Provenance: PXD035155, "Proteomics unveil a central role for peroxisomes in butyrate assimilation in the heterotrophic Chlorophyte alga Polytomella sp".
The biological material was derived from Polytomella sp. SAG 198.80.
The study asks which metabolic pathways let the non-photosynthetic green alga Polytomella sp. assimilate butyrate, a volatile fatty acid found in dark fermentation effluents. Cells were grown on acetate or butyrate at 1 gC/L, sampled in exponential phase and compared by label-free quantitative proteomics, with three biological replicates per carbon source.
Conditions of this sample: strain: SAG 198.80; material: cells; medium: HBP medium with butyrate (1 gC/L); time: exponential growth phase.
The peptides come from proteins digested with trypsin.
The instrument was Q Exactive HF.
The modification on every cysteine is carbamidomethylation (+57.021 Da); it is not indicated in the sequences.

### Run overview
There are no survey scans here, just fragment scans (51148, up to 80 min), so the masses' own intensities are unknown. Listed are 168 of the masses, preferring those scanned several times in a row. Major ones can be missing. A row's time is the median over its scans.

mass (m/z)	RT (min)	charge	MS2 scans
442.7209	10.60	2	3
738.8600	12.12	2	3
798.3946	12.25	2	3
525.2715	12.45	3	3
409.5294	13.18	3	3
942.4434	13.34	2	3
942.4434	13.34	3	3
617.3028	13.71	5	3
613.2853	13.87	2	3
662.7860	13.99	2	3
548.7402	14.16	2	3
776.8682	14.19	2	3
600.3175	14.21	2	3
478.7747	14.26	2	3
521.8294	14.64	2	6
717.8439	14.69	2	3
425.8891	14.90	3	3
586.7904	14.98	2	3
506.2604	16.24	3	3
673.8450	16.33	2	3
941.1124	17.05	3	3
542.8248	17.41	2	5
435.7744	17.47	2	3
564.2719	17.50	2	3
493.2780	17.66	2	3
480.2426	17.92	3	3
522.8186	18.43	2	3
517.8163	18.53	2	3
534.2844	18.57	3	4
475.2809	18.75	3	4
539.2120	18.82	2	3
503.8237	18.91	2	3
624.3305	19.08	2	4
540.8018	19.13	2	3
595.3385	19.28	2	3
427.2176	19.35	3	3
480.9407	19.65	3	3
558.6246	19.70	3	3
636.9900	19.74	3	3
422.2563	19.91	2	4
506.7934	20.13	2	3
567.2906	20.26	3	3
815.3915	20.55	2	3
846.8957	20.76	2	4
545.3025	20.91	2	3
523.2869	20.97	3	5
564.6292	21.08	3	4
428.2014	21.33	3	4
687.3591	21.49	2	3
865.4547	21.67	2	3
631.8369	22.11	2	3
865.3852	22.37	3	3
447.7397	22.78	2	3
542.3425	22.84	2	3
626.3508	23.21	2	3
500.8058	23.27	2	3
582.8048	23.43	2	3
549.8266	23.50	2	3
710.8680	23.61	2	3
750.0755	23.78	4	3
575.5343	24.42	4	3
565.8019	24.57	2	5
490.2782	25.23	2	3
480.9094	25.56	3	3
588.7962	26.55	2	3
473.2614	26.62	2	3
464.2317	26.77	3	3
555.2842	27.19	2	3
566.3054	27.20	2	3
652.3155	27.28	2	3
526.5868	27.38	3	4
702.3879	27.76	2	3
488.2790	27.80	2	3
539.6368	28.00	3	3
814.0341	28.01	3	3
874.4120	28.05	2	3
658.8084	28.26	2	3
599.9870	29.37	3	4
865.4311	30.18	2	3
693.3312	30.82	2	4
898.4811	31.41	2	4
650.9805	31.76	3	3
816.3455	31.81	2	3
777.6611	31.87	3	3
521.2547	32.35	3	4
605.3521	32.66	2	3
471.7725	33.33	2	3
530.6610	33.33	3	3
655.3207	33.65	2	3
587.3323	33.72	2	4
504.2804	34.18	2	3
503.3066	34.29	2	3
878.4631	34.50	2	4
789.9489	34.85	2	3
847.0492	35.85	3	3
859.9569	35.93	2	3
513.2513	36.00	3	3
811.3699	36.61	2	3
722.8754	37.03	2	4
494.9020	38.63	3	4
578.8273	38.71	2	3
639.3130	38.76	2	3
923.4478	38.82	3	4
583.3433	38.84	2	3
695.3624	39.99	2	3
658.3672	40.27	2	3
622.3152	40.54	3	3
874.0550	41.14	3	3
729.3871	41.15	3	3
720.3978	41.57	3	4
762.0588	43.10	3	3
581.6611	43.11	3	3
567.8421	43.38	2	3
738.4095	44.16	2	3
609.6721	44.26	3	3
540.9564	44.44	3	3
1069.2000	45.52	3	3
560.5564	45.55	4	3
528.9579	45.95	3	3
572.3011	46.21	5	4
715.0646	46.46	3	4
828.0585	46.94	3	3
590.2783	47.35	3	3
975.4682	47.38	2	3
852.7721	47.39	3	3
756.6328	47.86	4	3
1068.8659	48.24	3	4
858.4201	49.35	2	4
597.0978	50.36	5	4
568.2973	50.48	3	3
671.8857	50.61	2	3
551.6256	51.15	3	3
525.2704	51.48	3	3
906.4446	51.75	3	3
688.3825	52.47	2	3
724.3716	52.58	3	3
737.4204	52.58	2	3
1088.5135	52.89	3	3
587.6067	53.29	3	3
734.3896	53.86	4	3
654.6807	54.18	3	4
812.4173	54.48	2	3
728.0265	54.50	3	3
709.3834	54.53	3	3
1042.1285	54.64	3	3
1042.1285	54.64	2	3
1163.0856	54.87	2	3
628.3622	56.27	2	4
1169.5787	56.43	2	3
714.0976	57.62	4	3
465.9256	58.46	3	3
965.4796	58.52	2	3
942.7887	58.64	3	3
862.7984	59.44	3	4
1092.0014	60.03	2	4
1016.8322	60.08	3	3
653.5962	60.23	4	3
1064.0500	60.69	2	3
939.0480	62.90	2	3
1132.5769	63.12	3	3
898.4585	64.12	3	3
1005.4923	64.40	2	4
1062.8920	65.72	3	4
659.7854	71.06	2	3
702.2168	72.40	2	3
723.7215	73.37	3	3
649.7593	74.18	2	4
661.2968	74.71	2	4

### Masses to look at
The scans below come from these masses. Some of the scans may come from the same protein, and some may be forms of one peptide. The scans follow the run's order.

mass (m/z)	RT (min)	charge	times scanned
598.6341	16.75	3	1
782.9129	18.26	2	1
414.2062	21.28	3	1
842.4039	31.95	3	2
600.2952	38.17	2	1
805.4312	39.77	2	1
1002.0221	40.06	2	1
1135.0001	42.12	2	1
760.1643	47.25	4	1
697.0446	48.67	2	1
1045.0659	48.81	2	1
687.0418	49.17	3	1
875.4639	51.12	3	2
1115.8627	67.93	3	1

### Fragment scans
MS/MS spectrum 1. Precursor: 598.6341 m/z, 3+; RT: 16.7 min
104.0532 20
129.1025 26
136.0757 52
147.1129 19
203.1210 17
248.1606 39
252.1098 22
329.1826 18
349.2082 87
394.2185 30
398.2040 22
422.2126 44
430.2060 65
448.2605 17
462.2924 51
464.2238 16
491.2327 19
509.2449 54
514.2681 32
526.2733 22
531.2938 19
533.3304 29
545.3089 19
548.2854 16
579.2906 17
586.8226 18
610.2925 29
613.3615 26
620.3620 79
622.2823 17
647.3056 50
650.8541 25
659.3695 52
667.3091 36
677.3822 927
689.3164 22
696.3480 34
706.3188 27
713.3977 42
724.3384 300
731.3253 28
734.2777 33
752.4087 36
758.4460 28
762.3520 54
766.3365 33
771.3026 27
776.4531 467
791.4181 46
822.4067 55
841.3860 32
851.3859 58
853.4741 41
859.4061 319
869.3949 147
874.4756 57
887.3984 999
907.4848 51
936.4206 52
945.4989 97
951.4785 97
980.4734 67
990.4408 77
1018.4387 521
Interpreted peaks: 104.0532 (imm(M)); 129.1025 (a2); 136.0757 (imm(Y)); 147.1129 (y1); 248.1606 (y2); 329.1826 (int GSAL); 349.2082 (y3); 394.2185 (a4); 422.2126 (b4); 462.2924 (y4); 491.2327 (b5-18); 509.2449 (b5); 533.3304 (y5); 610.2925 (b6); 620.3620 (y6); 622.2823 (b13-18^2+); 659.3695 (y7-18); 667.3091 (b7); 677.3822 (y7); 706.3188 (b8-18); 724.3384 (b8); 758.4460 (y8-18); 776.4531 (y8); 859.4061 (a9); 869.3949 (b9-18); 887.3984 (b9); 907.4848 (y9); 990.4408 (a10); 1018.4387 (b10)
ID: GVQHSTGGYMVGSALTTK
Probability correct: 0.99
Source protein: acetate--CoA ligase (PPAR00522_LOCUS4454, A0A7S0USI9, Polytomella parva)

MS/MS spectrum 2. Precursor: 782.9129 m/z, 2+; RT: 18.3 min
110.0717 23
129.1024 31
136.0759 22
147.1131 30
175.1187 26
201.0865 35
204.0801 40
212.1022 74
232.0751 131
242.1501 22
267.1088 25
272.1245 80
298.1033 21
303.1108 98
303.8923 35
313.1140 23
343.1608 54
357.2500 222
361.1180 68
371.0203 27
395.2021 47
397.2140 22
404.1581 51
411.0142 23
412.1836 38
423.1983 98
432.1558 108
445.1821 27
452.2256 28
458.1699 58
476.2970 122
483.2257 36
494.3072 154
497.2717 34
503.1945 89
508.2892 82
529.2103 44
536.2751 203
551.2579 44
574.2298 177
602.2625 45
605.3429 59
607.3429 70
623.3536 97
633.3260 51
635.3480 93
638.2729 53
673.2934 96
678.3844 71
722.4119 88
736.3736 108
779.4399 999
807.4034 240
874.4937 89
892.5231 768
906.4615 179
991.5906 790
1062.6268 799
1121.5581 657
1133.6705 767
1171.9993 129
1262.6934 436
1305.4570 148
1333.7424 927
Interpreted peaks: 110.0717 (imm(H)); 129.1024 (y1-18); 147.1131 (y1); 201.0865 (int AE); 204.0801 (a2); 232.0751 (b2); 242.1501 (int AAV); 267.1088 (int EH); 272.1245 (int AEA); 303.1108 (b3); 343.1608 (int AEAA); 357.2500 (y3); 361.1180 (int CAE); 404.1581 (a4); 423.1983 (int GVEH); 432.1558 (b4); 476.2970 (y4-18); 494.3072 (y4); 503.1945 (b5); 574.2298 (b6); 605.3429 (y5-18); 623.3536 (y5); 673.2934 (b7); 722.4119 (y6); 779.4399 (y7); 892.5231 (y8); 991.5906 (y9); 1062.6268 (y10); 1133.6705 (y11); 1262.6934 (y12); 1333.7424 (y13)
ID: ACAEAAVIGVEHPIK
Probability correct: 0.99
Source protein: acetate--CoA ligase (PPAR00522_LOCUS4454, A0A7S0USI9, Polytomella parva)

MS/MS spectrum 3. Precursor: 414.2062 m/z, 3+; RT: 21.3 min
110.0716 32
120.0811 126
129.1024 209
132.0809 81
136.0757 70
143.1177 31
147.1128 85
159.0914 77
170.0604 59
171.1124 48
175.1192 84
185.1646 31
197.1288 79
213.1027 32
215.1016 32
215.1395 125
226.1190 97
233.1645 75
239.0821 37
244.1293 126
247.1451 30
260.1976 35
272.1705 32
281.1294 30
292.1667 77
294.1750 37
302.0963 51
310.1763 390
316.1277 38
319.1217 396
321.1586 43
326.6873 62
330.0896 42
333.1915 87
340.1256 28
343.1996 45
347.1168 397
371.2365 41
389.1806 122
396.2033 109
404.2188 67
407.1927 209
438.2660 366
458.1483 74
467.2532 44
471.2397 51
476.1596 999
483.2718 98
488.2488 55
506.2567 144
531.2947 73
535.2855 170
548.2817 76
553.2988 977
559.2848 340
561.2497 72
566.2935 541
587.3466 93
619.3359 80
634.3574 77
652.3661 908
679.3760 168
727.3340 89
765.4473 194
Interpreted peaks: 129.1024 (y1-18); 136.0757 (imm(Y)); 147.1128 (y1); 159.0914 (imm(W)); 215.1016 (int VD); 244.1293 (int DK); 292.1667 (y2-18); 310.1763 (y2); 316.1277 (int WE); 319.1217 (a2); 326.6873 (y5^2+); 343.1996 (int VDK); 347.1168 (b2); 407.1927 (int DKY); 438.2660 (y3); 458.1483 (b3-18); 476.1596 (b3); 506.2567 (int VDKY); 535.2855 (y4-18); 553.2988 (y4); 634.3574 (y5-18); 652.3661 (y5); 765.4473 (y6)
ID: CWEIVDKYK
Probability correct: 0.99
Source protein: acetate--CoA ligase (PPAR00522_LOCUS4454, A0A7S0USI9, Polytomella parva)

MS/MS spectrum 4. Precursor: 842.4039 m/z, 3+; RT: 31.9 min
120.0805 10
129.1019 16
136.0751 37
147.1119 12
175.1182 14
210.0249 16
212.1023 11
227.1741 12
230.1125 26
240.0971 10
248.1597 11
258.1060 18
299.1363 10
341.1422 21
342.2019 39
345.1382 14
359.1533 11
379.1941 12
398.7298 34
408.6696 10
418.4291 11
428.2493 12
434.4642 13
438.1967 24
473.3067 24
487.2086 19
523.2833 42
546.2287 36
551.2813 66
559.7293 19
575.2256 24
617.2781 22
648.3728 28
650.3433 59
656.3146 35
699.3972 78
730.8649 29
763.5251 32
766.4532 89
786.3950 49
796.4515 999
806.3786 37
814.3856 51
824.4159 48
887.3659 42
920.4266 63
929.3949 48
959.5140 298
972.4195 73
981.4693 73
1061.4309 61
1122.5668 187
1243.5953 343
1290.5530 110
Interpreted peaks: 129.1019 (y1-18); 136.0751 (imm(Y)); 147.1119 (y1); 212.1023 (b2-18); 230.1125 (b2); 240.0971 (int QE-18); 258.1060 (int QE); 341.1422 (int PEN); 345.1382 (b3); 359.1533 (int TQE); 398.7298 (y7^2+); 438.1967 (int PPEN); 473.3067 (y4); 487.2086 (int TQEQ); 551.2813 (int PPENI); 575.2256 (b5); 650.3433 (int PPENIV); 699.3972 (y6); 796.4515 (y7); 959.5140 (y8); 1122.5668 (y9)
ID: TQDETSATQEQALYYPPENIVK
Probability correct: 0.90
Source protein: acetate--CoA ligase (PPAR00522_LOCUS4454, A0A7S0USI9, Polytomella parva)

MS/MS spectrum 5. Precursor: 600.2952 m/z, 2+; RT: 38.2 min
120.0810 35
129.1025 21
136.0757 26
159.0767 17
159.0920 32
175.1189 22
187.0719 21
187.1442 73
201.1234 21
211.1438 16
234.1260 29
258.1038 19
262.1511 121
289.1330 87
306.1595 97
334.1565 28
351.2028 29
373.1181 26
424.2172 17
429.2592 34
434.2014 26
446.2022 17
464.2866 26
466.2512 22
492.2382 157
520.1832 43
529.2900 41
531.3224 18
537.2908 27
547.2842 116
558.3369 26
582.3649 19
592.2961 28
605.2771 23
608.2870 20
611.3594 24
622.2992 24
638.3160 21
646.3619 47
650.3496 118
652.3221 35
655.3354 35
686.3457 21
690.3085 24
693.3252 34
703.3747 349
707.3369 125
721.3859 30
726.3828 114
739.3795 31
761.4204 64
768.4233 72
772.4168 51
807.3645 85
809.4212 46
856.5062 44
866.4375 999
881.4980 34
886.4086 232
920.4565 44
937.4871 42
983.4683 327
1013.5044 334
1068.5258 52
Interpreted peaks: 120.0810 (imm(F)); 136.0757 (imm(Y)); 159.0920 (imm(W)); 175.1189 (y1); 262.1511 (y2); 306.1595 (a2); 334.1565 (b2); 434.2014 (y4); 547.2842 (y5); 686.3457 (y7-17); 703.3747 (y7); 866.4375 (y8); 1013.5044 (y9)
ID: WFYGVIGDSR
Probability correct: 0.99
Source protein: acetate--CoA ligase (PPAR00522_LOCUS4454, A0A7S0USI9, Polytomella parva)
Another precursor seems to contribute: TIPCDFIGFK/2 at m/z 599.30, with 351.2028 (y3); 464.2866 (y4); 611.3594 (y5); 726.3828 (y6); 886.4086 (y7); 983.4683 (y8)

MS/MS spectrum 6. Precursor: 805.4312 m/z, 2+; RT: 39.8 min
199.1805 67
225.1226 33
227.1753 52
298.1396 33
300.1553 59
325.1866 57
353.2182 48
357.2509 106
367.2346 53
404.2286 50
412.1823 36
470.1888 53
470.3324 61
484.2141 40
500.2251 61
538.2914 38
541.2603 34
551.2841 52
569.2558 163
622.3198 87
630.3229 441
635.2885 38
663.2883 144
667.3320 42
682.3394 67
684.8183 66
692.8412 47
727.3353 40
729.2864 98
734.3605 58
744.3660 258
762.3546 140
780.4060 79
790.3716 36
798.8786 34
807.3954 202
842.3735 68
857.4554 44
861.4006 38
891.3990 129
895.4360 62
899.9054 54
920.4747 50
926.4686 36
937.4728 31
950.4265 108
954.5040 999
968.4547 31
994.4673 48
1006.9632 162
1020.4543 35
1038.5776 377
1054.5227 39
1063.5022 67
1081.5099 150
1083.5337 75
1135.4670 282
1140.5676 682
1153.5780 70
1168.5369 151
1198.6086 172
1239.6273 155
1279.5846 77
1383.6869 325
Interpreted peaks: 199.1805 (a2); 227.1753 (b2); 298.1396 (int PEA); 325.1866 (int PIN); 353.2182 (b4-18); 404.2286 (y3); 412.1823 (int NPEA); 551.2841 (int PINPE); 622.3198 (int PINPEA); 630.3229 (y5); 727.3353 (y6-17); 744.3660 (y6); 857.4554 (y7); 937.4728 (y8-17); 954.5040 (y8); 1140.5676 (y10); 1239.6273 (y11); 1383.6869 (y13)
ID: LLGSVGEPINPEAWK
Probability correct: 0.99
Source protein: acetate--CoA ligase (PPAR00522_LOCUS4454, A0A7S0USI9, Polytomella parva)

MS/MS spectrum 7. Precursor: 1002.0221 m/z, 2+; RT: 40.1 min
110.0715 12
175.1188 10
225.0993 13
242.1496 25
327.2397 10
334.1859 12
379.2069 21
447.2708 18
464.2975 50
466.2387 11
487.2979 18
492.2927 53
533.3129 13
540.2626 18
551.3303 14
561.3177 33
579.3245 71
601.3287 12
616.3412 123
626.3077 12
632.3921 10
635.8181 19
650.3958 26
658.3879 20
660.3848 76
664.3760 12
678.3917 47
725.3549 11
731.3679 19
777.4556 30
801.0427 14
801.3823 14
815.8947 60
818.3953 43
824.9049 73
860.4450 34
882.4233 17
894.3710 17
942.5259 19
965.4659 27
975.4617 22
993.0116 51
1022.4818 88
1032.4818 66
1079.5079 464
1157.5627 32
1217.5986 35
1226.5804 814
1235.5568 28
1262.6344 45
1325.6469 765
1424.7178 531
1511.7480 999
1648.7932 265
Interpreted peaks: 110.0715 (imm(H)); 175.1188 (y1); 225.0993 (int HS); 242.1496 (b3); 379.2069 (int GAIH); 464.2975 (a5); 487.2979 (y5); 492.2927 (b5); 540.2626 (y11^2+); 551.3303 (a6); 561.3177 (b6-18); 579.3245 (b6); 616.3412 (y6); 650.3958 (a7); 660.3848 (b7-18); 678.3917 (b7); 731.3679 (y7); 777.4556 (b8); 815.8947 (y16-18^2+); 818.3953 (y8); 824.9049 (y16^2+); 965.4659 (y9); 993.0116 (p-18^2+); 1022.4818 (y10); 1079.5079 (y11); 1226.5804 (y12); 1325.6469 (y13); 1424.7178 (y14); 1511.7480 (y15); 1648.7932 (y16)
ID: IGAIHSVVFGGFSDEALAGR
Probability correct: 0.99
Source protein: acetate--CoA ligase (PPAR00522_LOCUS4454, A0A7S0USI9, Polytomella parva)

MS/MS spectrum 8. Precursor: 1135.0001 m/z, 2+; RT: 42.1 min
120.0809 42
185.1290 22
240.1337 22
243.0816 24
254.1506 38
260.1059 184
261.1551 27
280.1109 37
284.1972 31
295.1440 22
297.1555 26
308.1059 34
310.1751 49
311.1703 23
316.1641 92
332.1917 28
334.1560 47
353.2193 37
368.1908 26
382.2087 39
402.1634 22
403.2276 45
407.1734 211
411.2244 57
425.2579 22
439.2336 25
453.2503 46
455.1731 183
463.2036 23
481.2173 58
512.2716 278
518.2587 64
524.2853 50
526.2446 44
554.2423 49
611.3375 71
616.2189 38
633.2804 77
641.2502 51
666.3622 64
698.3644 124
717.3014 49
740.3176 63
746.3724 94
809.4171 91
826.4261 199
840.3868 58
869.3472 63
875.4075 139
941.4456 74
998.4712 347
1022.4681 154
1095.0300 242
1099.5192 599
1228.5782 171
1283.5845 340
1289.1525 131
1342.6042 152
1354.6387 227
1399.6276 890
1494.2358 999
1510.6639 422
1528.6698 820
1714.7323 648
Interpreted peaks: 120.0809 (imm(F)); 260.1059 (b2); 280.1109 (int CF-28); 295.1440 (int FF); 308.1059 (int CF); 310.1751 (y2); 334.1560 (int FW); 402.1634 (int GNET); 407.1734 (b3); 411.2244 (y3); 455.1731 (int CFF); 512.2716 (y4); 526.2446 (a4); 554.2423 (b4); 611.3375 (y5); 641.2502 (int CFFW); 698.3644 (y6); 740.3176 (b5); 826.4261 (y7); 941.4456 (y8); 998.4712 (y9); 1099.5192 (y10); 1228.5782 (y11); 1342.6042 (y12); 1399.6276 (y13); 1510.6639 (y14-18); 1528.6698 (y14); 1714.7323 (y15)
ID: VCFFWEGNETGDQSVTTYK at M+1
Probability correct: 0.99
Source protein: acetate--CoA ligase (PPAR00522_LOCUS4454, A0A7S0USI9, Polytomella parva)

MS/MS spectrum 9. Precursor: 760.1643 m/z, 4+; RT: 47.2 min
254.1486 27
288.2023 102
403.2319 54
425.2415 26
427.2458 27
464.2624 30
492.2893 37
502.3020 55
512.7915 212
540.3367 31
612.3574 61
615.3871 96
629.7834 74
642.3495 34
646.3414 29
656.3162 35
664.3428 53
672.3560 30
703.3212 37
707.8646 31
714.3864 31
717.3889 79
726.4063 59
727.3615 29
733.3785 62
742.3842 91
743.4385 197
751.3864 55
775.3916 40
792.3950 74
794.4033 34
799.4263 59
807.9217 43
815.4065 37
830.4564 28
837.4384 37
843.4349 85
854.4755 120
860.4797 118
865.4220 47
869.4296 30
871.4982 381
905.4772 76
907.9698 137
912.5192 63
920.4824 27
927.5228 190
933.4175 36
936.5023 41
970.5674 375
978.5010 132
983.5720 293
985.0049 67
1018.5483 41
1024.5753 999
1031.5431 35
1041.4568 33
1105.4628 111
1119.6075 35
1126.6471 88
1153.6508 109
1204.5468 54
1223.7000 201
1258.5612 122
Interpreted peaks: 254.1486 (int PGV); 288.2023 (y2); 403.2319 (y3); 427.2458 (y7-18^2+); 502.3020 (y4); 512.7915 (b9-18^2+); 612.3574 (y11^2+); 615.3871 (y5); 672.3560 (b6); 726.4063 (y6-17); 742.3842 (b14-18^2+); 743.4385 (y6); 751.3864 (b14^2+); 799.4263 (b15-17^2+); 807.9217 (b15^2+); 843.4349 (b16^2+); 854.4755 (y7-17); 871.4982 (y7); 907.9698 (b17^2+); 912.5192 (y17^2+); 970.5674 (y8); 985.0049 (b19^2+); 1024.5753 (b9-18); 1119.6075 (y21^2+); 1126.6471 (y10); 1223.7000 (y11)
ID: IATKEEKELGDVSTLAEPGVVQQLVDLR
Probability correct: 0.99
Source protein: acetate--CoA ligase (PPAR00522_LOCUS4454, A0A7S0USI9, Polytomella parva)

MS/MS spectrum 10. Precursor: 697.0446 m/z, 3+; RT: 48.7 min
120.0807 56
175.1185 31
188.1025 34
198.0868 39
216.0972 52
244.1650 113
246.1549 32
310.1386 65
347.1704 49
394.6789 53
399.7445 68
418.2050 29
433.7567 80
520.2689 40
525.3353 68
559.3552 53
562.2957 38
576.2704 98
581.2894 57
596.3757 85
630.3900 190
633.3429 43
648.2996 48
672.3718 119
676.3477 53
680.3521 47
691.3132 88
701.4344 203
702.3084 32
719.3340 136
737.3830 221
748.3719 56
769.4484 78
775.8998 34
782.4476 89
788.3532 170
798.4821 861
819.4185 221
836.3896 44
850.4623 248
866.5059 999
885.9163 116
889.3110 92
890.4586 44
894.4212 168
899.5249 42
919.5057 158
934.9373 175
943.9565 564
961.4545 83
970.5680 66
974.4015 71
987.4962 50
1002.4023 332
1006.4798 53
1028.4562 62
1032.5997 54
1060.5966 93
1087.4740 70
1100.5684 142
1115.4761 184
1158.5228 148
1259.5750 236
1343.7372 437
Interpreted peaks: 120.0807 (imm(F)); 188.1025 (a2); 198.0868 (b2-18); 216.0972 (b2); 244.1650 (y2); 525.3353 (y5); 596.3757 (y6); 672.3718 (y12^2+); 782.4476 (y7); 919.5057 (y8); 1032.5997 (y9); 1343.7372 (y12)
ID: NTIGAFAAPDVIHWAPALPK
Probability correct: 0.90
Source protein: acetate--CoA ligase (PPAR00522_LOCUS4454, A0A7S0USI9, Polytomella parva)

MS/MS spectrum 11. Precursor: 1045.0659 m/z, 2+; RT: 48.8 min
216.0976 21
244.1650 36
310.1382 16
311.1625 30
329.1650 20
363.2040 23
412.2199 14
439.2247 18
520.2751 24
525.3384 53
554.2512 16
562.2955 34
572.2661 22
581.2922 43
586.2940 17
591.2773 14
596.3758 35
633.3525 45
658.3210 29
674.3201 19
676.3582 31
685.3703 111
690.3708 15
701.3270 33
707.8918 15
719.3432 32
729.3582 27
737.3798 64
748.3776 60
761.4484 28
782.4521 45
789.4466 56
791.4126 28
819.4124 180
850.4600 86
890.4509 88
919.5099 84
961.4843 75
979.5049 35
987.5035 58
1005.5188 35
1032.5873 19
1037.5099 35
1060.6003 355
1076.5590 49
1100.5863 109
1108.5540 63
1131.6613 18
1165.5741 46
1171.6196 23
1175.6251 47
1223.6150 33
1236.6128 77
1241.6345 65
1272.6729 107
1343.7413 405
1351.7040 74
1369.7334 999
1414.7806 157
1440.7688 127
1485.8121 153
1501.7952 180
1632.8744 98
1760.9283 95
Same neutral mass as scan 10, at another charge and at about the same time. Recurring here: scan 10's b2, y2, y5, y6, y7, y8, y9 and y12.
Interpreted peaks: 216.0976 (b2); 244.1650 (y2); 439.2247 (b5-18); 525.3384 (y5); 562.2955 (int PDVIH); 586.2940 (b6-18); 596.3758 (y6); 658.3210 (b7-17); 707.8918 (y13^2+); 729.3582 (b8-17); 748.3776 (int PDVIHW); 782.4521 (y7); 919.5099 (y8); 1032.5873 (y9); 1131.6613 (y10); 1343.7413 (y12); 1414.7806 (y13); 1485.8121 (y14); 1632.8744 (y15); 1760.9283 (y17)
ID: NTIGAFAAPDVIHWAPALPK
Probability correct: 0.99
Source protein: acetate--CoA ligase (PPAR00522_LOCUS4454, A0A7S0USI9, Polytomella parva)
Another precursor seems to contribute: FSGVEQAPPDPILGVSEAFK/2 at m/z 1044.53, with 581.2922 (y5); 737.3798 (y7); 850.4600 (y8); 1060.6003 (y10); 1175.6251 (y11); 1272.6729 (y12); 1369.7334 (y13); 1440.7688 (y14)

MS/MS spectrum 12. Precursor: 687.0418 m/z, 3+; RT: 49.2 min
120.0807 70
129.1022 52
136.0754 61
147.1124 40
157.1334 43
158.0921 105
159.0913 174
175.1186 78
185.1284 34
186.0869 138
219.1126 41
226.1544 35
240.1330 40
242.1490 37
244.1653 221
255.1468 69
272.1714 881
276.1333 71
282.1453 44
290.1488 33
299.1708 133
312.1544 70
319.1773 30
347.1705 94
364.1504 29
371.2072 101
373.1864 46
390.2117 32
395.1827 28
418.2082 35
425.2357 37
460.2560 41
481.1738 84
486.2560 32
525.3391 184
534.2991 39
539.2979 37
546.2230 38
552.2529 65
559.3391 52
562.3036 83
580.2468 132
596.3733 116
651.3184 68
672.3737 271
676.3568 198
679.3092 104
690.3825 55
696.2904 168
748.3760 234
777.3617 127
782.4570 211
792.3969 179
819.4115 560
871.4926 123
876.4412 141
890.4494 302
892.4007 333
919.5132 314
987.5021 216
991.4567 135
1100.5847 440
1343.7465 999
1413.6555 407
Interpreted peaks: 120.0807 (imm(F)); 129.1022 (y1-18); 147.1124 (y1); 158.0921 (a2); 159.0913 (imm(W)); 186.0869 (b2); 226.1544 (y2-18); 240.1330 (int AAP); 242.1490 (int AIG); 244.1653 (y2); 276.1333 (int GAF); 282.1453 (b3-17); 290.1488 (int AFA); 299.1708 (b3); 312.1544 (int PDV); 347.1705 (int GAFA); 395.1827 (int HWA); 425.2357 (int PDVI); 460.2560 (y8^2+); 525.3391 (y5); 596.3733 (y6); 672.3737 (y12^2+); 748.3760 (int PDVIHW); 782.4570 (y7); 919.5132 (y8); 1343.7465 (y12)
ID: NAIGAFAAPDVIHWAPALPK
Probability correct: 0.90
Source protein: a variant or close relative of acetate--CoA ligase (PPAR00522_LOCUS4454, A0A7S0USI9, Polytomella parva)

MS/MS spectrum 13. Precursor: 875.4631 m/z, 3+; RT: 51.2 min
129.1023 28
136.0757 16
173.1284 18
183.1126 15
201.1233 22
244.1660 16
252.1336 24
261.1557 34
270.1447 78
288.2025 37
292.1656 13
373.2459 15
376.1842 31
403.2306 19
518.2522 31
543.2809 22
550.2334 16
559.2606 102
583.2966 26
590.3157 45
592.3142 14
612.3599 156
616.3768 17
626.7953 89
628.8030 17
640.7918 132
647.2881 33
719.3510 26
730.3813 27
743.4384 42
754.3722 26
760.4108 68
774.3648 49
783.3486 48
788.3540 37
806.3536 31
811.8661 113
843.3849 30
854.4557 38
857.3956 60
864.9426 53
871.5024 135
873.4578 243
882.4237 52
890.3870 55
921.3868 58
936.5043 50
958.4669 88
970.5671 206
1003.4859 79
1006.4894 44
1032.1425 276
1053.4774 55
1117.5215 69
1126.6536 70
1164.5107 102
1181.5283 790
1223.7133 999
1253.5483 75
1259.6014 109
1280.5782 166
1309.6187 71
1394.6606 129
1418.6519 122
Compared with scan 9, this peptide measures about 413.26 Da lighter. The peaks in common include that scan's y2, y3, y6, y7, y8, y10, y11 and y11^2+.
Interpreted peaks: 288.2025 (y2); 403.2306 (y3); 612.3599 (y11^2+); 743.4384 (y6); 783.3486 (b7-18); 871.5024 (y7); 882.4237 (b8-18); 970.5671 (y8); 1126.6536 (y10); 1223.7133 (y11)
ID: EEKELGDVSTLAEPGVVQQLVDLR
Probability correct: 0.90
Source protein: acetate--CoA ligase (PPAR00522_LOCUS4454, A0A7S0USI9, Polytomella parva)

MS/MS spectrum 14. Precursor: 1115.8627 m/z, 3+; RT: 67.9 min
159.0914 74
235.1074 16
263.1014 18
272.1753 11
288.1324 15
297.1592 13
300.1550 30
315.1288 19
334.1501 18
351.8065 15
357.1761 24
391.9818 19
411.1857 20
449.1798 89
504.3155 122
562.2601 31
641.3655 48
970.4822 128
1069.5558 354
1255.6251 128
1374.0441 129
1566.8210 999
Interpreted peaks: 159.0914 (imm(W)); 235.1074 (a2); 263.1014 (b2); 288.1324 (int TW); 300.1550 (int DAI); 315.1288 (int QDA); 334.1501 (int FW); 357.1761 (int LQD); 449.1798 (b3); 504.3155 (y4); 562.2601 (b4); 641.3655 (y5); 970.4822 (y8); 1069.5558 (y9); 1255.6251 (y10); 1566.8210 (y13)
ID: DFWLQDAIADLSDECPITWVEAEHPLFK
Probability correct: 0.90
Source protein: acetate--CoA ligase (PPAR00522_LOCUS4454, A0A7S0USI9, Polytomella parva)

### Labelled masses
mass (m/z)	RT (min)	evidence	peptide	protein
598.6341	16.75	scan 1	GVQHSTGGYMVGSALTTK	acetate--CoA ligase (A0A7S0USI9)
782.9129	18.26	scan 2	ACAEAAVIGVEHPIK	acetate--CoA ligase (A0A7S0USI9)
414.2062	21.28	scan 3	CWEIVDKYK	acetate--CoA ligase (A0A7S0USI9)
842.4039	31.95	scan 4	TQDETSATQEQALYYPPENIVK	acetate--CoA ligase (A0A7S0USI9)
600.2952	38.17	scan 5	WFYGVIGDSR	acetate--CoA ligase (A0A7S0USI9)
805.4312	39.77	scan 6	LLGSVGEPINPEAWK	acetate--CoA ligase (A0A7S0USI9)
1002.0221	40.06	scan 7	IGAIHSVVFGGFSDEALAGR	acetate--CoA ligase (A0A7S0USI9)
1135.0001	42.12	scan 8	VCFFWEGNETGDQSVTTYK at M+1	acetate--CoA ligase (A0A7S0USI9)
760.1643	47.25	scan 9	IATKEEKELGDVSTLAEPGVVQQLVDLR	acetate--CoA ligase (A0A7S0USI9)
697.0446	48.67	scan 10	NTIGAFAAPDVIHWAPALPK	acetate--CoA ligase (A0A7S0USI9)
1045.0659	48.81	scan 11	NTIGAFAAPDVIHWAPALPK	acetate--CoA ligase (A0A7S0USI9)
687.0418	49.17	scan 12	NAIGAFAAPDVIHWAPALPK	a variant or close relative of acetate--CoA ligase (A0A7S0USI9)
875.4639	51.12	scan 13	EEKELGDVSTLAEPGVVQQLVDLR	acetate--CoA ligase (A0A7S0USI9)
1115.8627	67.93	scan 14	DFWLQDAIADLSDECPITWVEAEHPLFK	acetate--CoA ligase (A0A7S0USI9)

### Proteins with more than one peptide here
- Scans 1, 2, 3, 4, 5, 6, 7, 8, 9, 10, 11, 12, 13 and 14: 13 peptides of acetate--CoA ligase (PPAR00522_LOCUS4454, A0A7S0USI9, Polytomella parva) or of its close relatives.